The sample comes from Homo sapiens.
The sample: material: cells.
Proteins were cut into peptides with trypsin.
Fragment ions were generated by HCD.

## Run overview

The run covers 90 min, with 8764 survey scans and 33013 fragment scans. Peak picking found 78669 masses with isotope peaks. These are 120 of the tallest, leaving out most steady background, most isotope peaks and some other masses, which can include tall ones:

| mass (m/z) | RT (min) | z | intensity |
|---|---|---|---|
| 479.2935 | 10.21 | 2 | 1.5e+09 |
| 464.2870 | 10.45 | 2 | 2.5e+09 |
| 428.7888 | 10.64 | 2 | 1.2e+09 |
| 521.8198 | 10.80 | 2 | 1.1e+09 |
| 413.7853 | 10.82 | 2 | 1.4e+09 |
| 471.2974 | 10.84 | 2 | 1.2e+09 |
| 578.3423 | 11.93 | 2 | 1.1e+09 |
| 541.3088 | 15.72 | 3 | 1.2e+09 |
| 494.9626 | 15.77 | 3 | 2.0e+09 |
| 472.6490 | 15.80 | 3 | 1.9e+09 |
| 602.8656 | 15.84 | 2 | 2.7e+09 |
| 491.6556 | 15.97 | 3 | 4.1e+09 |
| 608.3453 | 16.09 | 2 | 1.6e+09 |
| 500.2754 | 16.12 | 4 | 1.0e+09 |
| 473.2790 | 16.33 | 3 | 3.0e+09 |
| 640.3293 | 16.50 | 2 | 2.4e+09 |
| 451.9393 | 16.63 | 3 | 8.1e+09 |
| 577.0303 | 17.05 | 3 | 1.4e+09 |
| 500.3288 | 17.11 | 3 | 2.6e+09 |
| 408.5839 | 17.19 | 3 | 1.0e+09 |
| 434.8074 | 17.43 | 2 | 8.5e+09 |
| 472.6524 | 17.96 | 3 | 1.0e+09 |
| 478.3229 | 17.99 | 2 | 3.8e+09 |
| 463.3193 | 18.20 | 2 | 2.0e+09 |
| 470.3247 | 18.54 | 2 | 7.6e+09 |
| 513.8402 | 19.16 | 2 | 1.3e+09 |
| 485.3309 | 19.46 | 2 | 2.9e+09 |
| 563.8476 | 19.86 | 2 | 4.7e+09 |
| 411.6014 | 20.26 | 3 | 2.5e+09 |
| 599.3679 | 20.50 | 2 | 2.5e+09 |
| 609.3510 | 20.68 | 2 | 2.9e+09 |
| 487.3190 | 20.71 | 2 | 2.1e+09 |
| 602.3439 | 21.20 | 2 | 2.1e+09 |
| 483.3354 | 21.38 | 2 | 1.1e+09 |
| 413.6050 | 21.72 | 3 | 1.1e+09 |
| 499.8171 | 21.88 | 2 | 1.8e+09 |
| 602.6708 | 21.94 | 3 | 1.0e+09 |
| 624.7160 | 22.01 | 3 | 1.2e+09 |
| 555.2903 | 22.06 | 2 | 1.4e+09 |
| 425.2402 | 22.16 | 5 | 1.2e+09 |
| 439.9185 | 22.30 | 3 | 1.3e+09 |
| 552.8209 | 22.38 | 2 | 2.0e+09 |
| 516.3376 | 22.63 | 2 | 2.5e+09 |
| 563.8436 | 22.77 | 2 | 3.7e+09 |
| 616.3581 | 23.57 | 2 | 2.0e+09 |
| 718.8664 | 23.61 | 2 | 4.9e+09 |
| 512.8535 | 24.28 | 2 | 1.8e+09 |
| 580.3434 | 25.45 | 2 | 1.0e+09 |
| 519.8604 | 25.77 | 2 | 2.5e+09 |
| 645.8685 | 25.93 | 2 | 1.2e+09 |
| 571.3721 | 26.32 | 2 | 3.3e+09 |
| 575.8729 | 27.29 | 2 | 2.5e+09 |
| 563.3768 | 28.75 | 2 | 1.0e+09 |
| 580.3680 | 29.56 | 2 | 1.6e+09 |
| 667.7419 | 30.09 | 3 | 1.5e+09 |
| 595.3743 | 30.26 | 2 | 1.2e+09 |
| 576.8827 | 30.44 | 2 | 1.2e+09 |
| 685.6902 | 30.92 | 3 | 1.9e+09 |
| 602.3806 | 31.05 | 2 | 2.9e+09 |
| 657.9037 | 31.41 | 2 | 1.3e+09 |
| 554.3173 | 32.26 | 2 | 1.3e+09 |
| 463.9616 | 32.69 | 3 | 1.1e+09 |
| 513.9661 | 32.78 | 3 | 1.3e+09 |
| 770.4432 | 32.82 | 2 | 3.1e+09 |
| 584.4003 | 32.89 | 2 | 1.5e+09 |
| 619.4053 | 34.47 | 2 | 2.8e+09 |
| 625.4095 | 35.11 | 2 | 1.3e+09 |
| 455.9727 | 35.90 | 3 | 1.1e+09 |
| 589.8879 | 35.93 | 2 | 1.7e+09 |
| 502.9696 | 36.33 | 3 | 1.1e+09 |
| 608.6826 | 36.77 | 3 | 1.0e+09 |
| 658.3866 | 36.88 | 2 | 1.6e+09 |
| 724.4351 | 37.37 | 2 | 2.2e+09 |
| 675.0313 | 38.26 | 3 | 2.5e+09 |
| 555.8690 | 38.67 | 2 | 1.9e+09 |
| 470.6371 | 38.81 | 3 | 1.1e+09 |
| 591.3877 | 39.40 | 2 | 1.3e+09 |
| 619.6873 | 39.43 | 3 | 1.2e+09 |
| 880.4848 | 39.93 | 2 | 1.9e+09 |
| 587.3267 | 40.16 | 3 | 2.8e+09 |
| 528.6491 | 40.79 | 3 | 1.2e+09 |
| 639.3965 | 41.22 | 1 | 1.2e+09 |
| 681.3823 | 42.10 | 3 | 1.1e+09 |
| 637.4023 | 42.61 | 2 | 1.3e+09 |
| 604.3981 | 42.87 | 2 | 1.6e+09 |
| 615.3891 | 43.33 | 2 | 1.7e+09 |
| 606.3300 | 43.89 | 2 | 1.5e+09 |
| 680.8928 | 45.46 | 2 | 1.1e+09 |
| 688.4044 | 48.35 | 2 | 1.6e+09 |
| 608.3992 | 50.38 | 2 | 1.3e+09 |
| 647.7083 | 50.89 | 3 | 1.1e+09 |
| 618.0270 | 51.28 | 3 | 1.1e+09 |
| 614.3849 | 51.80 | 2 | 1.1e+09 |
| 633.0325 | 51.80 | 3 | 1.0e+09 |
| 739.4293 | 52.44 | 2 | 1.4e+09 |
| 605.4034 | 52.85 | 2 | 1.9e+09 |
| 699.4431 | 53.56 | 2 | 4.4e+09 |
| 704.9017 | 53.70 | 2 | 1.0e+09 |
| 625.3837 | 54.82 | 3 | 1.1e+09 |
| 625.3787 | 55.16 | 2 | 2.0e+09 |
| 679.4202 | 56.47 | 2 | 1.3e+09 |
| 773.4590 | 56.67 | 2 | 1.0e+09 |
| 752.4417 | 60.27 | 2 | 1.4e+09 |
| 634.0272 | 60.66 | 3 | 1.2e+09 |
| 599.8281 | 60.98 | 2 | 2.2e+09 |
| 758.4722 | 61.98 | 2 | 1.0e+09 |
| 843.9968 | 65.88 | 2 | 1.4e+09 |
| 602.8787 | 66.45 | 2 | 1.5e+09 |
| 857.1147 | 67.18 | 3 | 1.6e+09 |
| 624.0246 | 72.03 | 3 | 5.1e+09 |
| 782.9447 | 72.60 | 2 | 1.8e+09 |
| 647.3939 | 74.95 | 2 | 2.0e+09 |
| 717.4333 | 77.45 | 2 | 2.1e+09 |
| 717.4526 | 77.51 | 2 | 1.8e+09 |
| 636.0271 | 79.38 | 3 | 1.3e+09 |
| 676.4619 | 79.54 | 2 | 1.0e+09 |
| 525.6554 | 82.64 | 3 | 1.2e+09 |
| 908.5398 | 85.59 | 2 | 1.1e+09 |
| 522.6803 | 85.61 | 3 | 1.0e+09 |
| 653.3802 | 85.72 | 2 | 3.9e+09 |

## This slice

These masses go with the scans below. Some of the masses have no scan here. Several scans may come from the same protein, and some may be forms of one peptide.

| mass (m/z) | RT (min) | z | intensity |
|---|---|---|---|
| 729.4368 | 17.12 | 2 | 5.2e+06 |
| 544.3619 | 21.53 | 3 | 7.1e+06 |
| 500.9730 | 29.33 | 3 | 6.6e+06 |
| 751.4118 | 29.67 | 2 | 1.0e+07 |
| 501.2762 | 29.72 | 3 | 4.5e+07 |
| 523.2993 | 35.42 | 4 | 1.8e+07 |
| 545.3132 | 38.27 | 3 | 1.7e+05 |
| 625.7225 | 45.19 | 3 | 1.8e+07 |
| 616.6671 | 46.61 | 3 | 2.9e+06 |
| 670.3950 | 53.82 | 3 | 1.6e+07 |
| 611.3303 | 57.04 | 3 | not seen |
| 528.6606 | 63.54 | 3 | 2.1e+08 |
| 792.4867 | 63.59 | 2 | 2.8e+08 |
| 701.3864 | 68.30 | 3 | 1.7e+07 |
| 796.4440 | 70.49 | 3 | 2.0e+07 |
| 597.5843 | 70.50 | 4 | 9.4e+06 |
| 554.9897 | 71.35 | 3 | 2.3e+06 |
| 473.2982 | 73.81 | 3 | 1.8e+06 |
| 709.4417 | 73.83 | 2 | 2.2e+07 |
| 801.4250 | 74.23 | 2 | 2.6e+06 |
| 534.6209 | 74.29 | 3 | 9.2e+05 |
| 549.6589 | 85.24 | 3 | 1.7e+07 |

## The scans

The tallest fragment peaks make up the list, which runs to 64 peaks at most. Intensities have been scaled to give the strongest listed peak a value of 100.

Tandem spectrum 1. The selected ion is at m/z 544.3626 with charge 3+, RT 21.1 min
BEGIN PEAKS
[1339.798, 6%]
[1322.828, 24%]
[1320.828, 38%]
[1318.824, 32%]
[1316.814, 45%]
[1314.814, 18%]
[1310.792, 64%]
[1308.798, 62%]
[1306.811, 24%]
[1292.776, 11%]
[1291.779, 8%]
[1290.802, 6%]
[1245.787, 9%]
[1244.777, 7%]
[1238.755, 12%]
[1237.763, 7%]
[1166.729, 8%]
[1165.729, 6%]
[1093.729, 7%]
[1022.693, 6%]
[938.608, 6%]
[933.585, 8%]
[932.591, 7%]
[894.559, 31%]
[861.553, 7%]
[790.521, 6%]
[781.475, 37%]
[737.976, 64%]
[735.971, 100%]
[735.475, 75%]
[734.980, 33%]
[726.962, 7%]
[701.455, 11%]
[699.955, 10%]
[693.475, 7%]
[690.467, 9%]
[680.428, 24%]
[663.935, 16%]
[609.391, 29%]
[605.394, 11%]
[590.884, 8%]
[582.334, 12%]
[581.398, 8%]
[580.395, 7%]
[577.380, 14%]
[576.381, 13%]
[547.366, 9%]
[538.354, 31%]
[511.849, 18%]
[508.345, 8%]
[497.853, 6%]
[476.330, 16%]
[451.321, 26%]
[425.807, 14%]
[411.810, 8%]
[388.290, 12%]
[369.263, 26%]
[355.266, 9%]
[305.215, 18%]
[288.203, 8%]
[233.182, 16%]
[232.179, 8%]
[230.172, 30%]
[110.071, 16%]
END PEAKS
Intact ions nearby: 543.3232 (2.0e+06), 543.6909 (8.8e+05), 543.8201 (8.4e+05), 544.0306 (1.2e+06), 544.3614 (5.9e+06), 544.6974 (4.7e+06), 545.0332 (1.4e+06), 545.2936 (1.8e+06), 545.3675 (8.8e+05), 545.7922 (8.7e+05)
ID: (+304.21)-K(+304.21)ITAASK(+304.21)
Match confidence: 0.99
Protein: Large ribosomal subunit protein eL14 (RPL14, P50914) (or a close relative)
Matched peaks: 305.215 [whole tag]; 369.263 [b1^2]; 425.807 [b2^2]; 451.321 [y1]; 476.330 [b3^2]; 511.849 [b4^2]; 538.354 [y2]; 547.366 [b5^2]; 590.884 [b6^2]; 609.391 [y3]; 680.428 [y4]; 781.475 [y5]; 894.559 [y6]; 1022.693 [b4]; 1093.729 [b5]

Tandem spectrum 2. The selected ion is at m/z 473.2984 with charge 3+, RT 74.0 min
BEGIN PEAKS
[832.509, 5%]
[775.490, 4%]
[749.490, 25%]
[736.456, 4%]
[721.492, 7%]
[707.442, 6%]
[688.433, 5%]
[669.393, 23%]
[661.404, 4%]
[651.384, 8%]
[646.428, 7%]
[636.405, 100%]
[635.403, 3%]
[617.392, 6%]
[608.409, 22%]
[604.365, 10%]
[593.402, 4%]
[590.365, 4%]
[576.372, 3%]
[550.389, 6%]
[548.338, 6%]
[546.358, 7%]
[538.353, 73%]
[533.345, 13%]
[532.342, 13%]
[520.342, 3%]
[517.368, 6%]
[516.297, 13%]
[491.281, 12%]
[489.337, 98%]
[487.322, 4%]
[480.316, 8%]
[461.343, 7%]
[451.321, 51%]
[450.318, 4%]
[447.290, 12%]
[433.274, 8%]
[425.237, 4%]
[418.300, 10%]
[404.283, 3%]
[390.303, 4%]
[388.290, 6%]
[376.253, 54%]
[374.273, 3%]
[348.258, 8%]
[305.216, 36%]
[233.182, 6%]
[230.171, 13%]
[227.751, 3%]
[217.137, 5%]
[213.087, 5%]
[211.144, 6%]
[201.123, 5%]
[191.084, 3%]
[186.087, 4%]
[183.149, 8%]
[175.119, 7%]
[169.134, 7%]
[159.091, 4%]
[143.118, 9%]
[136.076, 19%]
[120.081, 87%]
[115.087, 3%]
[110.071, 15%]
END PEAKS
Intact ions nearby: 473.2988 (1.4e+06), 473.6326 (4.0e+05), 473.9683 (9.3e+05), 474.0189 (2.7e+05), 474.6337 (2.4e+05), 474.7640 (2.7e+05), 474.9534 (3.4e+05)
ID: (+304.21)-ALFLMSK(+304.21)
Match confidence: 0.99
Protein: Mitogen-activated protein kinase kinase kinase kinase 5 (MAP4K5, Q9Y4K4)
Matched peaks: 120.081 [Imm-F]; 305.216 [whole tag]; 348.258 [a1]; 376.253 [b1]; 451.321 [y1]; 461.343 [a2]; 489.337 [b2]; 520.342 [y2-18]; 538.353 [y2]; 608.409 [a3]; 636.405 [b3]; 651.384 [y3-18]; 669.393 [y3]; 721.492 [a4]; 749.490 [b4]

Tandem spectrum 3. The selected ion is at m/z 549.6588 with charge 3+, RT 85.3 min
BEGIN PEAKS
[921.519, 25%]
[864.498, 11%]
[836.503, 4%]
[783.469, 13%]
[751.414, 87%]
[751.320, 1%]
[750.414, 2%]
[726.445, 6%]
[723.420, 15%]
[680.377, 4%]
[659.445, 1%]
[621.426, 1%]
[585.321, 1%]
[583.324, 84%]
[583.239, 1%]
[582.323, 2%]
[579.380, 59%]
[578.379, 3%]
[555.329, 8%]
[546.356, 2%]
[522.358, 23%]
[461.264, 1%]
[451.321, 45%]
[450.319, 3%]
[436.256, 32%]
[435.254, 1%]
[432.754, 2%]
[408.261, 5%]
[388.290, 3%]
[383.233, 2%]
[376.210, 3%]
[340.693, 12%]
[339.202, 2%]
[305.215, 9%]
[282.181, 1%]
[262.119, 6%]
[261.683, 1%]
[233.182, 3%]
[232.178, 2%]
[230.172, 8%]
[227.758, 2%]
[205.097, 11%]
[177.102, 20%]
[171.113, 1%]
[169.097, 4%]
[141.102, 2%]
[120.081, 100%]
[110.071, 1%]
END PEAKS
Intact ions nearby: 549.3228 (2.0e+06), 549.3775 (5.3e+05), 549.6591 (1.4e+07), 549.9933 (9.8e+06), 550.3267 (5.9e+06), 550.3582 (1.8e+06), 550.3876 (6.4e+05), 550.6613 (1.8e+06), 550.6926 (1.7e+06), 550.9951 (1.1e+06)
ID: (+304.21)-MFPALGFGAK(+304.21)
Match confidence: 0.99
Protein: Copine-8 (CPNE8, Q86YQ8) (or a close relative)
Matched peaks: 120.081 [Imm-F]; 141.102 [internal PA-28]; 169.097 [internal PA]; 171.113 [internal LG]; 177.102 [internal GF-28]; 205.097 [internal GF]; 261.683 [y2^2]; 262.119 [internal GFG]; 282.181 [internal PAL]; 305.215 [whole tag]; 339.202 [internal PALG]; 408.261 [a1]; 436.256 [b1]; 451.321 [y1]; 522.358 [y2]; 555.329 [a2]; 579.380 [y3]; 583.324 [b2]; 680.377 [b3]; 723.420 [a4]; 726.445 [y4]; 751.414 [b4]; 783.469 [y5]; 836.503 [a5]; 864.498 [b5]; 921.519 [b6]

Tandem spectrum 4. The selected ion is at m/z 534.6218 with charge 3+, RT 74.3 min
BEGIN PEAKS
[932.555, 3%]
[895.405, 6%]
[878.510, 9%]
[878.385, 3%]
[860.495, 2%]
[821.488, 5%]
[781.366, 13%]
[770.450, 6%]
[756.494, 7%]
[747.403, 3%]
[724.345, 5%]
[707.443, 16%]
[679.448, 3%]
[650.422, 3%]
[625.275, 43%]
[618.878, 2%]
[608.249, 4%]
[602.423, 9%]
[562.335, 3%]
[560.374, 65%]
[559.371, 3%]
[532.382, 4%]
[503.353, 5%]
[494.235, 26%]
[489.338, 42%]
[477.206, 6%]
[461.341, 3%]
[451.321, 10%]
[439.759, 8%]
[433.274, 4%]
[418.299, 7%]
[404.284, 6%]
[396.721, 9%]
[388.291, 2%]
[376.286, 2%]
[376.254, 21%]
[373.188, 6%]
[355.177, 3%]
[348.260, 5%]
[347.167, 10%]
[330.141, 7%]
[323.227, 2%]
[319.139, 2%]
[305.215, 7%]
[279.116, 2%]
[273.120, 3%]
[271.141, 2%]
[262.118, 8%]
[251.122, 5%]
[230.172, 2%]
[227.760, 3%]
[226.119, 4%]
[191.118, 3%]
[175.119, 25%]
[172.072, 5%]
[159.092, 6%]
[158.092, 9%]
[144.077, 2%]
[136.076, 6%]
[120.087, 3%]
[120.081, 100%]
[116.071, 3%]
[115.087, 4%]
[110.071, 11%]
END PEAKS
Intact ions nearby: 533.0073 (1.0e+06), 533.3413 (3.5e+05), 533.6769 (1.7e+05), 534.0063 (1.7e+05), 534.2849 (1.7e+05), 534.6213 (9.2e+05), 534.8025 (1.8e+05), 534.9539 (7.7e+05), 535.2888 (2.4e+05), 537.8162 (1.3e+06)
ID: (+304.21)-ALAFNGVMFGDR
Match confidence: 0.99
Protein: Isoform 2 of Splicing regulatory glutamine/lysine-rich protein 1 (SREK1, Q8WXA9-2) (or a close relative)
Matched peaks: 120.081 [Imm-F]; 144.077 [internal NG-28]; 158.092 [y1-17]; 172.072 [internal NG]; 175.119 [y1]; 251.122 [internal MF-28]; 262.118 [internal FN]; 271.141 [internal NGV]; 273.120 [y2-17]; 279.116 [internal MF]; 305.215 [whole tag]; 319.139 [internal FNG]; 330.141 [y3-17]; 347.167 [y3]; 348.260 [a1]; 376.254 [b1]; 461.341 [a2]; 477.206 [y4-17]; 489.338 [b2]; 494.235 [y4]; 532.382 [a3]; 560.374 [b3]; 608.249 [y5-17]; 625.275 [y5]; 679.448 [a4]; 707.443 [b4]; 724.345 [y6]; 781.366 [y7]; 821.488 [b5]; 860.495 [b6-18]; 878.385 [y8-17]; 878.510 [b6]; 895.405 [y8]

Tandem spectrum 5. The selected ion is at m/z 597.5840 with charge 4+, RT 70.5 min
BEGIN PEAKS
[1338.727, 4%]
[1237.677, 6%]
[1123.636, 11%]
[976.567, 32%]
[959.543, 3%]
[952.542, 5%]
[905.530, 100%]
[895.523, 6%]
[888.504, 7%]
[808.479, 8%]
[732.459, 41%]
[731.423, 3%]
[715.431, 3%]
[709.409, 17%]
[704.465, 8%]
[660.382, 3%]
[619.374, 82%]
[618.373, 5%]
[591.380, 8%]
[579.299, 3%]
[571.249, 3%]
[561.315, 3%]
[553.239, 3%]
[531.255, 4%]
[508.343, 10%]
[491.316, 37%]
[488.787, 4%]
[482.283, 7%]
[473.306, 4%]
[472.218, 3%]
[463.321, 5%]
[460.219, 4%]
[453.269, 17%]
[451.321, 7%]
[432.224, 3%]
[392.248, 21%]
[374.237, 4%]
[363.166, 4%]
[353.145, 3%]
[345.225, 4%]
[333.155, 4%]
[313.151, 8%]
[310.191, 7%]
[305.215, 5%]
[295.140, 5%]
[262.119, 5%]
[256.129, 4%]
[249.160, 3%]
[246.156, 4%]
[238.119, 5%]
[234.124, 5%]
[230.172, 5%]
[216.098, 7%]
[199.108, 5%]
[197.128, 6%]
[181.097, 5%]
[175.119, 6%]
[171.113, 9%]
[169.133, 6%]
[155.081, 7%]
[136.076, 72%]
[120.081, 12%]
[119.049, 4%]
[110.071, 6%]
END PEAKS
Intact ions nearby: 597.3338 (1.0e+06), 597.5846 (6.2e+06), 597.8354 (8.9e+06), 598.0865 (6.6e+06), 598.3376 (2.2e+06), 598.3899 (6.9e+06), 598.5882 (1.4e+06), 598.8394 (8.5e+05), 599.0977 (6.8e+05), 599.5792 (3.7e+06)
ID: (+304.21)-SVQLYGPTNFAPVINHVAR
Match confidence: 0.99
Protein: Copine-8 (CPNE8, Q86YQ8)
Matched peaks: 110.071 [Imm-H]; 120.081 [Imm-F]; 136.076 [Imm-Y]; 155.081 [internal GP]; 169.133 [internal PV-28]; 171.113 [internal VA]; 175.119 [y1]; 181.097 [internal PT-18]; 197.128 [internal PV]; 199.108 [internal PT]; 216.098 [internal TN]; 234.124 [internal NF-28]; 238.119 [internal GPT-18]; 246.156 [y2]; 256.129 [internal GPT]; 262.119 [internal NF]; 295.140 [internal PTN-18]; 305.215 [whole tag]; 313.151 [internal PTN]; 333.155 [internal NFA]; 345.225 [y3]; 363.166 [internal TNF]; 392.248 [b1]; 453.269 [y8^2]; 460.219 [internal PTNF]; 463.321 [a2]; 473.306 [b2-18]; 482.283 [y4]; 488.787 [y9^2]; 491.316 [b2]; 531.255 [internal PTNFA]; 561.315 [internal PVINH]; 579.299 [y5-17]; 591.380 [a3]; 619.374 [b3]; 660.382 [internal PVINHV]; 704.465 [a4]; 709.409 [y6]; 715.431 [b4-17]; 732.459 [b4]; 808.479 [y7]; 888.504 [y8-17]; 895.523 [b5]; 905.530 [y8]; 952.542 [b6]; 959.543 [y9-17]; 976.567 [y9]; 1123.636 [y10]; 1237.677 [y11]; 1338.727 [y12]

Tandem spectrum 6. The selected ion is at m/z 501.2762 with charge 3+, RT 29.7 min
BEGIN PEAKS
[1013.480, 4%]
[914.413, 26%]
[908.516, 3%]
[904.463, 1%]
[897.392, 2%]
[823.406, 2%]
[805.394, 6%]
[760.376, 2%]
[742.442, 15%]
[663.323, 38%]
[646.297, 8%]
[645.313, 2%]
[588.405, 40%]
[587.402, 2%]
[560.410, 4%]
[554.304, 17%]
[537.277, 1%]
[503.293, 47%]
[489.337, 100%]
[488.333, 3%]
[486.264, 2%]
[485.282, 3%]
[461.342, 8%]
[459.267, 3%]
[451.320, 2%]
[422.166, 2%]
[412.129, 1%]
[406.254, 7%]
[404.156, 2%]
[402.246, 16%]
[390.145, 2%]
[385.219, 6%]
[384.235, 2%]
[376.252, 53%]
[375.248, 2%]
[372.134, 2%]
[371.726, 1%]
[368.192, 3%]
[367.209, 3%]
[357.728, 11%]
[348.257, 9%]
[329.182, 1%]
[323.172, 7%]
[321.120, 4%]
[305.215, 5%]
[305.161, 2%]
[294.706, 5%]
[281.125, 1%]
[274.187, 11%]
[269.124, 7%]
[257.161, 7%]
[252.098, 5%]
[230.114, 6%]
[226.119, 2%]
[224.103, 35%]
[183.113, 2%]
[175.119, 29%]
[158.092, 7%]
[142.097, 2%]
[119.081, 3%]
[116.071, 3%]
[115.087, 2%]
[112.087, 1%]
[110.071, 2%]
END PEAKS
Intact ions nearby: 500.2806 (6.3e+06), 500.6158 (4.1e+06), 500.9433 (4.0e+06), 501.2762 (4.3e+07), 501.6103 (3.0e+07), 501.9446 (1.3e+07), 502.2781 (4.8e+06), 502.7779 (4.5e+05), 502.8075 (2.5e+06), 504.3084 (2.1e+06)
ID: (+304.21)-ALVD(-18.01)GPC(+57.02)TQVR
Match confidence: 0.90
Protein: Large ribosomal subunit protein eL14 (RPL14, P50914)
Matched peaks: 112.087 [Imm-R-17]; 158.092 [y1-17]; 175.119 [y1]; 230.114 [internal TQ]; 252.098 [internal D(-18.01)GP]; 257.161 [y2-17]; 274.187 [y2]; 305.215 [whole tag]; 329.182 [internal TQV]; 348.257 [a1]; 372.134 [internal C(+57.02)TQ-18]; 376.252 [b1]; 384.235 [y3-18]; 385.219 [y3-17]; 390.145 [internal C(+57.02)TQ]; 402.246 [y3]; 412.129 [internal D(-18.01)GPC(+57.02)]; 461.342 [a2]; 485.282 [y4-18]; 486.264 [y4-17]; 489.337 [b2]; 503.293 [y4]; 560.410 [a3]; 588.405 [b3]; 645.313 [y5-18]; 646.297 [y5-17]; 663.323 [y5]; 742.442 [b5]; 760.376 [y6]; 897.392 [y8-17]; 914.413 [y8]; 1013.480 [y9]

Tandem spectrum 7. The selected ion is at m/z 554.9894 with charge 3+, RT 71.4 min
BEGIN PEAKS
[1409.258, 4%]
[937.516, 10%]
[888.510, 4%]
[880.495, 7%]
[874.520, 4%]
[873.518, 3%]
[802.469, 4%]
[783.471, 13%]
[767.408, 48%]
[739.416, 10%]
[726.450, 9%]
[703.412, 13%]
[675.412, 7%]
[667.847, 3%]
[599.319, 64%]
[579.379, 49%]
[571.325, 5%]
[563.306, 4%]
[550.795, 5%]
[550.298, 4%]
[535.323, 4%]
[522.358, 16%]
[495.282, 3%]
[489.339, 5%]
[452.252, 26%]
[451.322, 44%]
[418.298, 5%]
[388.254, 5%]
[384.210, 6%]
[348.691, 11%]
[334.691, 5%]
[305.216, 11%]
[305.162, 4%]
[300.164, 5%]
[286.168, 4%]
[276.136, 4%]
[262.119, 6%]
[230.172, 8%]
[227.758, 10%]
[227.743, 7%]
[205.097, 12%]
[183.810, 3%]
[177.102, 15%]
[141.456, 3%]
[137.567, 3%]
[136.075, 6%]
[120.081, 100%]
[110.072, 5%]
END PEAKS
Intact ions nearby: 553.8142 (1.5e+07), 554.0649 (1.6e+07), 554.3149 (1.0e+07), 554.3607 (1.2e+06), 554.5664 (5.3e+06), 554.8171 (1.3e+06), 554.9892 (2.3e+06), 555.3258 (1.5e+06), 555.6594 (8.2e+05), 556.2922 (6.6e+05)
Against scan 3, the neutral mass is about 15.99 Da heavier. Shared peaks include scan 3's y1, y2, y3, y4 and y5. Moved by the same mass: that scan's b1 to 452.252, b2 to 599.319, b4 to 767.408, b5 to 880.495, b6 to 937.516.
ID: (+304.21)-M(+15.99)FPALGFGAK(+304.21)
Match confidence: 0.99
Protein: Copine-8 (CPNE8, Q86YQ8) (or a close relative)
Matched peaks: 120.081 [Imm-F]; 177.102 [internal GF-28]; 205.097 [internal GF]; 262.119 [internal GFG]; 276.136 [internal FGA]; 305.216 [whole tag]; 451.322 [y1]; 452.252 [b1]; 522.358 [y2]; 535.323 [b2-64]; 571.325 [a2]; 579.379 [y3]; 599.319 [b2]; 703.412 [b4-64]; 726.450 [y4]; 739.416 [a4]; 767.408 [b4]; 783.471 [y5]; 873.518 [b6-64]; 874.520 [b6-64 M+1]; 880.495 [b5]; 937.516 [b6]

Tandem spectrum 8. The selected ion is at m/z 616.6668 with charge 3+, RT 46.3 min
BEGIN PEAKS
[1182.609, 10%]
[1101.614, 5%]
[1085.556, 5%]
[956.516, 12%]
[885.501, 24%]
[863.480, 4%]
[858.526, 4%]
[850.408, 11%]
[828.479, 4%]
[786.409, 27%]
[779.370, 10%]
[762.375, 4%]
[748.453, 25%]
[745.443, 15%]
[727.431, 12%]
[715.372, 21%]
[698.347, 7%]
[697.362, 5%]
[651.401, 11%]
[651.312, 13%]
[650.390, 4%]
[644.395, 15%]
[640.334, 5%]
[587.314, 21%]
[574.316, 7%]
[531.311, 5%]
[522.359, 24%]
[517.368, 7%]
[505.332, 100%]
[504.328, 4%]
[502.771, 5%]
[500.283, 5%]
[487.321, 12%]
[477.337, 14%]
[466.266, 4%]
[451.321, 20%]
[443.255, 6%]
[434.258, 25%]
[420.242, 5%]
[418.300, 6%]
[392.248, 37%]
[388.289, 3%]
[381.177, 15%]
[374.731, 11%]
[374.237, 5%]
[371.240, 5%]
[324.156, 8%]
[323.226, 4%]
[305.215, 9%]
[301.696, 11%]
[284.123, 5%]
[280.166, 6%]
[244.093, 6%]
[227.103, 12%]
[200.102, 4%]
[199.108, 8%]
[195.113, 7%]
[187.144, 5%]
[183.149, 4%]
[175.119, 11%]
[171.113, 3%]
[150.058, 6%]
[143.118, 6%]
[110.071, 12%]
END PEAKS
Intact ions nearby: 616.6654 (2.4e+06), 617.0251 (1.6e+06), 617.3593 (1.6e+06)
ID: (+304.21)-SIPPEGLAQSELM(+15.99)R
Match confidence: 0.99
Protein: Phenylalanine--tRNA ligase alpha subunit (FARSA, Q9Y285)
Matched peaks: 175.119 [y1]; 284.123 [internal PEG]; 305.215 [whole tag]; 324.156 [internal PPE]; 371.240 [y3-64]; 381.177 [internal PPEG]; 392.248 [b1]; 477.337 [a2]; 487.321 [b2-18]; 500.283 [y4-64]; 505.332 [b2]; 587.314 [y5-64]; 651.312 [y5]; 715.372 [y6-64]; 779.370 [y6]; 786.409 [y7-64]; 828.479 [b5]; 850.408 [y7]; 885.501 [b6]; 956.516 [y9-64]; 1085.556 [y10-64]; 1182.609 [y11-64]

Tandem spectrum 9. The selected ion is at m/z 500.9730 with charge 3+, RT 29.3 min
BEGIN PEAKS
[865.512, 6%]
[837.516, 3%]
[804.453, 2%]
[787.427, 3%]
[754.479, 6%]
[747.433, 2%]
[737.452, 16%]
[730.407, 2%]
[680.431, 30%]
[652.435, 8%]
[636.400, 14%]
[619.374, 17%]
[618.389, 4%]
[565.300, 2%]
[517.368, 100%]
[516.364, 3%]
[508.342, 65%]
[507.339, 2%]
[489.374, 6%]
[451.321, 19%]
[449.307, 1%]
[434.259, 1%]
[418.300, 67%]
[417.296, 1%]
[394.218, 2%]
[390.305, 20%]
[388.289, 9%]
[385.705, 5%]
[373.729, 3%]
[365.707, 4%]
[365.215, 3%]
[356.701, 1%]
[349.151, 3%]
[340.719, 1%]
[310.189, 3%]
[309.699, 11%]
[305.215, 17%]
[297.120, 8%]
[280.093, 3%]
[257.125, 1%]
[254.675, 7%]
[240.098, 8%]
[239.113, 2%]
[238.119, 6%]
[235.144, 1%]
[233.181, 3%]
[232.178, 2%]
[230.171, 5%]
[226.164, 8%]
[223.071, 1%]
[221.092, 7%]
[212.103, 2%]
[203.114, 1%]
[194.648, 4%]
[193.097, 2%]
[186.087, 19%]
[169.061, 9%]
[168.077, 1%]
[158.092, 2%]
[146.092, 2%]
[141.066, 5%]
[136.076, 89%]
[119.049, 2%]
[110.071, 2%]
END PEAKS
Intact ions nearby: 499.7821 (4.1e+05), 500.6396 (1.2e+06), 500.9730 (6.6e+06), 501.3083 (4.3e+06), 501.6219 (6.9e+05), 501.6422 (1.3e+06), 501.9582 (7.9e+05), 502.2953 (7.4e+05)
ID: (+304.21)-IVYGQQGK(+304.21)
Match confidence: 0.99
Protein: BRCA2-interacting transcriptional repressor EMSY (EMSY, Q7Z589)
Matched peaks: 136.076 [Imm-Y]; 158.092 [internal GQ-28]; 186.087 [internal GQ]; 193.097 [internal YG-28]; 221.092 [internal YG]; 226.164 [y1^2]; 254.675 [y2^2]; 257.125 [internal QQ]; 305.215 [whole tag]; 310.189 [y3-17^2]; 349.151 [internal YGQ]; 390.305 [a1]; 418.300 [b1]; 451.321 [y1]; 489.374 [a2]; 508.342 [y2]; 517.368 [b2]; 618.389 [y3-18]; 619.374 [y3-17]; 636.400 [y3]; 652.435 [a3]; 680.431 [b3]; 737.452 [b4]; 747.433 [y4-17]; 804.453 [y5-17]; 837.516 [a5]; 865.512 [b5]

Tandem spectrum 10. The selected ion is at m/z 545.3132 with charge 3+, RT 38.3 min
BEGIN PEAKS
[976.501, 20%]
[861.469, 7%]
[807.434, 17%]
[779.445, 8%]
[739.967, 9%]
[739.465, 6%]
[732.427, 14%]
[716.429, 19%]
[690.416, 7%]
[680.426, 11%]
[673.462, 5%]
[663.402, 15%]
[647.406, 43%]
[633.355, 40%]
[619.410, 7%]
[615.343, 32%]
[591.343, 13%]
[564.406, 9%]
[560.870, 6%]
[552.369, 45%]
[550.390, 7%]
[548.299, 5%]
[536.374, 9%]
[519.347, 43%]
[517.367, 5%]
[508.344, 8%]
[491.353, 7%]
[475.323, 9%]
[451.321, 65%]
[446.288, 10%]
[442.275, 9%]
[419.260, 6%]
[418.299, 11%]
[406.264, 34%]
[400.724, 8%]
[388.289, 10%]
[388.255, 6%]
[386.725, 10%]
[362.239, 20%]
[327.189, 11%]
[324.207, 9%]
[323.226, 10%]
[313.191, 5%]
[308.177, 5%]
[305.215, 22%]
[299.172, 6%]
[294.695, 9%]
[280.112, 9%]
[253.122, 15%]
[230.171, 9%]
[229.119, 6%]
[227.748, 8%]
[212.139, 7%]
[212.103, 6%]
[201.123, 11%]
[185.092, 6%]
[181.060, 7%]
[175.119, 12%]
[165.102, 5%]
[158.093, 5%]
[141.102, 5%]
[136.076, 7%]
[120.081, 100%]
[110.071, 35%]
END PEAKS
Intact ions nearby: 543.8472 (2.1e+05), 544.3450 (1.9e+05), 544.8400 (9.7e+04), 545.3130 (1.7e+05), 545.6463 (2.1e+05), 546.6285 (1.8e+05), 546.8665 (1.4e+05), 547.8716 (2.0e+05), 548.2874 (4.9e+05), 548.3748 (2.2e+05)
ID: (+304.21)-TLQC(+57.02)FQTK(+304.21)
Match confidence: 0.99
Protein: BRCA2-interacting transcriptional repressor EMSY (EMSY, Q7Z589)
Matched peaks: 120.081 [Imm-F]; 305.215 [whole tag]; 406.264 [b1]; 451.321 [y1]; 491.353 [a2]; 519.347 [b2]; 552.369 [y2]; 619.410 [a3]; 647.406 [b3]; 663.402 [y3-17]; 680.426 [y3]; 779.445 [a4]; 807.434 [b4]

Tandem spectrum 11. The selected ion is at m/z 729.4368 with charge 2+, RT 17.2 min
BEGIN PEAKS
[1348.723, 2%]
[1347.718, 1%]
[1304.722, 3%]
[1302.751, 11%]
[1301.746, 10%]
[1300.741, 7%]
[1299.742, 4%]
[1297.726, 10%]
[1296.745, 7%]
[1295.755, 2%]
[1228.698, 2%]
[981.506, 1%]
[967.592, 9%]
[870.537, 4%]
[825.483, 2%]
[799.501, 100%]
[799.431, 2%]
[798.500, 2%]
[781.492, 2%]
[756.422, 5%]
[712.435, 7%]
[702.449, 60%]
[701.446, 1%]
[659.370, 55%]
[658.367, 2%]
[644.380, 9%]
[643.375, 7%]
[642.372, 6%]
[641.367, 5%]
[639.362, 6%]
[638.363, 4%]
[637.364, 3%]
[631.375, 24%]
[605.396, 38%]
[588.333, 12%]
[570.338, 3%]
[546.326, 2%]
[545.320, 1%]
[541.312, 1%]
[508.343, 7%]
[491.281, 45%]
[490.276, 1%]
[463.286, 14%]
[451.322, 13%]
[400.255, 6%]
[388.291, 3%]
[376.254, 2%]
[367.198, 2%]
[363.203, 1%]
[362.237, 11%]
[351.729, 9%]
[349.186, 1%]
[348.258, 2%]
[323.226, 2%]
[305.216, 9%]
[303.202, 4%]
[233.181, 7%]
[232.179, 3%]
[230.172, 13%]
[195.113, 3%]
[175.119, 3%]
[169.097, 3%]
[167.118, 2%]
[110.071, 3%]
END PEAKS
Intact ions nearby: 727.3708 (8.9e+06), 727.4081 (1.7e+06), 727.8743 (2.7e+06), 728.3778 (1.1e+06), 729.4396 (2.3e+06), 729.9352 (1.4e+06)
ID: (+304.21)-GEPAPPPGK(+304.21)
Match confidence: 0.99
Protein: Zinc finger CCCH domain-containing protein 18 (ZC3H18, Q86VM9)
Matched peaks: 167.118 [internal PP-28]; 169.097 [internal PA]; 195.113 [internal PP]; 305.216 [whole tag]; 349.186 [internal PPPG]; 351.729 [y4^2]; 362.237 [b1]; 363.203 [internal PAPP]; 400.255 [y5^2]; 451.322 [y1]; 463.286 [a2]; 491.281 [b2]; 508.343 [y2]; 588.333 [b3]; 605.396 [y3]; 631.375 [a4]; 659.370 [b4]; 702.449 [y4]; 756.422 [b5]; 799.501 [y5]; 870.537 [y6]; 967.592 [y7]

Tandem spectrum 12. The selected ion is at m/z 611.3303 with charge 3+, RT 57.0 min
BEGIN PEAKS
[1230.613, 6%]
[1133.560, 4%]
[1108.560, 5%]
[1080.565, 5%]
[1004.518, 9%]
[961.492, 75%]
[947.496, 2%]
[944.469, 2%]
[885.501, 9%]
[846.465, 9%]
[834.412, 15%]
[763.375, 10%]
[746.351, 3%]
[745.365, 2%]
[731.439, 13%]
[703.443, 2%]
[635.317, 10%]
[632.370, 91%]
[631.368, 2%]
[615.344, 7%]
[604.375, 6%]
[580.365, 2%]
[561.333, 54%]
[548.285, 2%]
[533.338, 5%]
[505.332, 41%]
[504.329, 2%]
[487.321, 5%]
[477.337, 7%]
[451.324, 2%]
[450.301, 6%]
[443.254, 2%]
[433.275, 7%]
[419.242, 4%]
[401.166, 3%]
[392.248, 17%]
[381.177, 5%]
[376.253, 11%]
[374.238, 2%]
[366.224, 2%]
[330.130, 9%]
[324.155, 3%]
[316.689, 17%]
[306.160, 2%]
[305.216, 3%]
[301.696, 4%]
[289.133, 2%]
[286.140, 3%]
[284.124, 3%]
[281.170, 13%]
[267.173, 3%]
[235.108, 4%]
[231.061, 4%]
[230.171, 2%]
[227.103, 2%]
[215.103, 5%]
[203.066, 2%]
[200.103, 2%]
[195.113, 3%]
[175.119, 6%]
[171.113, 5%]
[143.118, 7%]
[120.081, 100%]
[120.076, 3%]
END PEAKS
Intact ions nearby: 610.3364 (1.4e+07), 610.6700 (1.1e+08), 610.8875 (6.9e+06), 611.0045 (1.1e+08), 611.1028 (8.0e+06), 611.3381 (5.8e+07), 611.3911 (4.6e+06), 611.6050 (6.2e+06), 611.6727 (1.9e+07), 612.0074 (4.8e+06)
Relative to scan 8, the neutral mass is about 16.01 Da lighter. Recurring here: scan 8's b1, b2, b6 and y1. Shifted by that mass: scan 8's y5 to 635.317, y6 to 763.375, y7 to 834.412.
ID: (+304.21)-SIPPEGLAQSELMR
Match confidence: 0.90
Protein: Phenylalanine--tRNA ligase alpha subunit (FARSA, Q9Y285)
Matched peaks: 175.119 [y1]; 284.124 [internal PEG]; 289.133 [y2-17]; 305.216 [whole tag]; 306.160 [y2]; 324.155 [internal PPE]; 381.177 [internal PPEG]; 392.248 [b1]; 419.242 [y3]; 477.337 [a2]; 487.321 [b2-18]; 505.332 [b2]; 548.285 [y4]; 635.317 [y5]; 745.365 [y6-18]; 746.351 [y6-17]; 763.375 [y6]; 834.412 [y7]; 885.501 [b6]; 947.496 [y8]; 1004.518 [y9]; 1133.560 [y10]; 1230.613 [y11]

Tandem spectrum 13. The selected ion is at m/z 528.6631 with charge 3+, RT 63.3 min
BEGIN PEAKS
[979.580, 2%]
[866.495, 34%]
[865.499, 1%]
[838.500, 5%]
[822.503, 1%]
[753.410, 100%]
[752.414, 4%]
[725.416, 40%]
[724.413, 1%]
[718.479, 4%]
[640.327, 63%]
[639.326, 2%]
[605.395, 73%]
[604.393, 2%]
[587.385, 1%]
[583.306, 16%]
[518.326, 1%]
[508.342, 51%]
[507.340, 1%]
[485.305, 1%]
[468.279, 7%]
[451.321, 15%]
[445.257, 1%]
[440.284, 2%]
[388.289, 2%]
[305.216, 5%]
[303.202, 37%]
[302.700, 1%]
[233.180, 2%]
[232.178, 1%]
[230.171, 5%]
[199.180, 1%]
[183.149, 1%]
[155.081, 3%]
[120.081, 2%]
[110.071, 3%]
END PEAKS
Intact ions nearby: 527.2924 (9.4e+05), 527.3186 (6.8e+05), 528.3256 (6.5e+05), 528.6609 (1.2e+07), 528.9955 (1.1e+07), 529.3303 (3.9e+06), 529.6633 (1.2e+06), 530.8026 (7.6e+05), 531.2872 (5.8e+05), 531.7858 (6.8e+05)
ID: (+304.21)-YDGIILPGK(+304.21)
Match confidence: 0.99
Protein: Large ribosomal subunit protein uL5 (RPL11, P62913)
Matched peaks: 155.081 [internal PG]; 303.202 [y3^2]; 305.216 [whole tag]; 440.284 [a1]; 451.321 [y1]; 468.279 [b1]; 508.342 [y2]; 583.306 [b2]; 587.385 [y3-18]; 605.395 [y3]; 640.327 [b3]; 718.479 [y4]; 725.416 [a4]; 753.410 [b4]; 838.500 [a5]; 866.495 [b5]; 979.580 [b6]

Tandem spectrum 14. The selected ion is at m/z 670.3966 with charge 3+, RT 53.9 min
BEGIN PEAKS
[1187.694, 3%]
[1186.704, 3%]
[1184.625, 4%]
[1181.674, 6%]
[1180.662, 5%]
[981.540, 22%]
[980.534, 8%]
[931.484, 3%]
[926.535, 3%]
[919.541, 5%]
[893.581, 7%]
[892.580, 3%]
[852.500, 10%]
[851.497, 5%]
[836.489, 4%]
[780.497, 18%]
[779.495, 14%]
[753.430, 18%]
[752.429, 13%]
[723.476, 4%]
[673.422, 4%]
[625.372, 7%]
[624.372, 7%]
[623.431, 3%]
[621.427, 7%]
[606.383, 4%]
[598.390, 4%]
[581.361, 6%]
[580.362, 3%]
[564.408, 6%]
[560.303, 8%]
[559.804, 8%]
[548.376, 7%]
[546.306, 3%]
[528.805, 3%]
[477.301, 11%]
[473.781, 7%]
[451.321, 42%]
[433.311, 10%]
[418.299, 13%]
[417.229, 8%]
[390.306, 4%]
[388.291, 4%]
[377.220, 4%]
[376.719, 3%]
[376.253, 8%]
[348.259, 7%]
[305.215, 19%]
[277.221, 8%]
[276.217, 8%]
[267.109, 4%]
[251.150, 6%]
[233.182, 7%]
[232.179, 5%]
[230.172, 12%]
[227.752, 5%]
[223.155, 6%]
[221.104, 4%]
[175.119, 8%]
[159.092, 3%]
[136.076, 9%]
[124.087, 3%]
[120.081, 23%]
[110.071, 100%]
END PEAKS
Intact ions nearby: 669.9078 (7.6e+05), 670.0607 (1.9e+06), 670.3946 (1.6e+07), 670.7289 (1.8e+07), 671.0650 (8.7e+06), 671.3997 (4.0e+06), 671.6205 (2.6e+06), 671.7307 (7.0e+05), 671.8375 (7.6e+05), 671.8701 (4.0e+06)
ID: (+304.21)-ATFQVEHLGTGLK(+304.21)
Match confidence: 0.99
Protein: MAX gene-associated protein (MGA, Q8IWI9)
Matched peaks: 110.071 [Imm-H]; 120.081 [Imm-F]; 223.155 [internal HL-28]; 251.150 [internal HL]; 267.109 [internal EH]; 305.215 [whole tag]; 348.259 [a1]; 376.253 [b1]; 433.311 [y1-18]; 451.321 [y1]; 477.301 [b2]; 564.408 [y2]; 621.427 [y3]; 624.372 [b3]; 752.429 [b4]; 779.495 [y5]; 851.497 [b5]; 892.580 [y6]; 980.534 [b6]

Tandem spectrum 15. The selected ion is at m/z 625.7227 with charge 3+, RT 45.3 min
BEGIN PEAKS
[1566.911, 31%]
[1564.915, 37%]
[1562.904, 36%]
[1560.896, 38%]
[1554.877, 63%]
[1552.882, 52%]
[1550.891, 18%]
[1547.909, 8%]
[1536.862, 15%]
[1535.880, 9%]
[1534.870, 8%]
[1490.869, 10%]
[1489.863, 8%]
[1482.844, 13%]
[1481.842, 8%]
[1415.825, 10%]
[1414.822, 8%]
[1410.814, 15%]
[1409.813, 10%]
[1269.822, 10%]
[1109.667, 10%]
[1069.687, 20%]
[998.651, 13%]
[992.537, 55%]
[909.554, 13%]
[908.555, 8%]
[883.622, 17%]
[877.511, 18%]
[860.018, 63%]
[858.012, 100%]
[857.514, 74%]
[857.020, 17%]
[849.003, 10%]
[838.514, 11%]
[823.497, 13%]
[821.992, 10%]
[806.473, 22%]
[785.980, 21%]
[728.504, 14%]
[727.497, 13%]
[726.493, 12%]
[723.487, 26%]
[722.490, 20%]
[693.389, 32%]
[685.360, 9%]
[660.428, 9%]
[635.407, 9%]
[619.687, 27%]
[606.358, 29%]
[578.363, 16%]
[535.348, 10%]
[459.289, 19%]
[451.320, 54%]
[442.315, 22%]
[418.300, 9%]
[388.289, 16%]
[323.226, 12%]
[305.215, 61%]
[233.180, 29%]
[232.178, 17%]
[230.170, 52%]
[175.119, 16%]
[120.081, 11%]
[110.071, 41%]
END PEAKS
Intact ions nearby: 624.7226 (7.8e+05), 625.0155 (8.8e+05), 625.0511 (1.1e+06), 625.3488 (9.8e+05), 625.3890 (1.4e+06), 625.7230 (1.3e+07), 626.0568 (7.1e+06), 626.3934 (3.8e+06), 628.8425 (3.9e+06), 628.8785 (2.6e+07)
ID: (+304.21)-PGFSIADK(+304.21)K(+304.21)
Match confidence: 0.99
Protein: Large ribosomal subunit protein uL5 (RPL11, P62913)
Matched peaks: 120.081 [Imm-F]; 305.215 [whole tag]; 442.315 [y2^2]; 451.320 [y1]; 459.289 [b2]; 535.348 [y4^2]; 578.363 [a3]; 606.358 [b3]; 635.407 [y6^2]; 693.389 [b4]; 806.473 [b5]; 877.511 [b6]; 883.622 [y2]; 992.537 [b7]; 998.651 [y3]; 1069.687 [y4]

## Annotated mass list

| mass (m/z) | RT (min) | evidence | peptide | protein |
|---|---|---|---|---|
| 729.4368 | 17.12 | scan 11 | (+304.21)-GEPAPPPGK(+304.21) | ZC3H18 |
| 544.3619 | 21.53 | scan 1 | (+304.21)-K(+304.21)ITAASK(+304.21) | RPL14 (or a close relative) |
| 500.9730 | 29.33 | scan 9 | (+304.21)-IVYGQQGK(+304.21) | EMSY |
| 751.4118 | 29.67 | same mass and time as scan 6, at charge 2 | (+304.21)-ALVD(-18.01)GPC(+57.02)TQVR | RPL14 |
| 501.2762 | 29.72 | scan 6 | (+304.21)-ALVD(-18.01)GPC(+57.02)TQVR | RPL14 |
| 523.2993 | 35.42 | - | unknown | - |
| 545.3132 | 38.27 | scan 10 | (+304.21)-TLQC(+57.02)FQTK(+304.21) | EMSY |
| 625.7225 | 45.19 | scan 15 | (+304.21)-PGFSIADK(+304.21)K(+304.21) | RPL11 |
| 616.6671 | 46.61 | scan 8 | (+304.21)-SIPPEGLAQSELM(+15.99)R | FARSA |
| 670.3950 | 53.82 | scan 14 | (+304.21)-ATFQVEHLGTGLK(+304.21) | MGA |
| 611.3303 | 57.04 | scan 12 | (+304.21)-SIPPEGLAQSELMR | FARSA |
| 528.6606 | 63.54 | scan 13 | (+304.21)-YDGIILPGK(+304.21) | RPL11 |
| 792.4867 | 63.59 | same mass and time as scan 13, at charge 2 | (+304.21)-YDGIILPGK(+304.21) | RPL11 |
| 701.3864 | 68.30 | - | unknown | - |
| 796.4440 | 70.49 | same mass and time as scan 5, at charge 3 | (+304.21)-SVQLYGPTNFAPVINHVAR | CPNE8 |
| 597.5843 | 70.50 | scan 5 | (+304.21)-SVQLYGPTNFAPVINHVAR | CPNE8 |
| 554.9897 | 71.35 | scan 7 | (+304.21)-M(+15.99)FPALGFGAK(+304.21) | CPNE8 (or a close relative) |
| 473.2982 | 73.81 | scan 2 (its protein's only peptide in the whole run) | (+304.21)-ALFLMSK(+304.21) | MAP4K5 (rests on one peptide) |
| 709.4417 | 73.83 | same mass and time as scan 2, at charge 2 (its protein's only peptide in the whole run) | (+304.21)-ALFLMSK(+304.21) | MAP4K5 (rests on one peptide) |
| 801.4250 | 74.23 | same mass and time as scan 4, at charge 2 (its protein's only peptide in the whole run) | (+304.21)-ALAFNGVMFGDR | SREK1 (or a close relative) (rests on one peptide) |
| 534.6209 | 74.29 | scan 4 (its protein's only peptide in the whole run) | (+304.21)-ALAFNGVMFGDR | SREK1 (or a close relative) (rests on one peptide) |
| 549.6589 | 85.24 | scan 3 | (+304.21)-MFPALGFGAK(+304.21) | CPNE8 (or a close relative) |

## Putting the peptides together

- Scans 1 and 6: 2 peptides of Large ribosomal subunit protein eL14 (RPL14, P50914). These scans cover residues 36-46 and 165-171 of its 215 residues. 1 of the peptides could also come from a close relative.
- Scans 3, 5 and 7: 2 peptides of Copine-8 (CPNE8, Q86YQ8). These scans cover residues 359-368 and 406-424 of its 564 residues. 1 of the peptides could also come from a close relative.
- Scans 9 and 10: 2 peptides of BRCA2-interacting transcriptional repressor EMSY (EMSY, Q7Z589). These scans cover residues 656-663 and 968-975 of its 1322 residues.
- Scans 13 and 15: 2 peptides of Large ribosomal subunit protein uL5 (RPL11, P62913). These scans cover residues 137-145 and 170-178 of its 178 residues.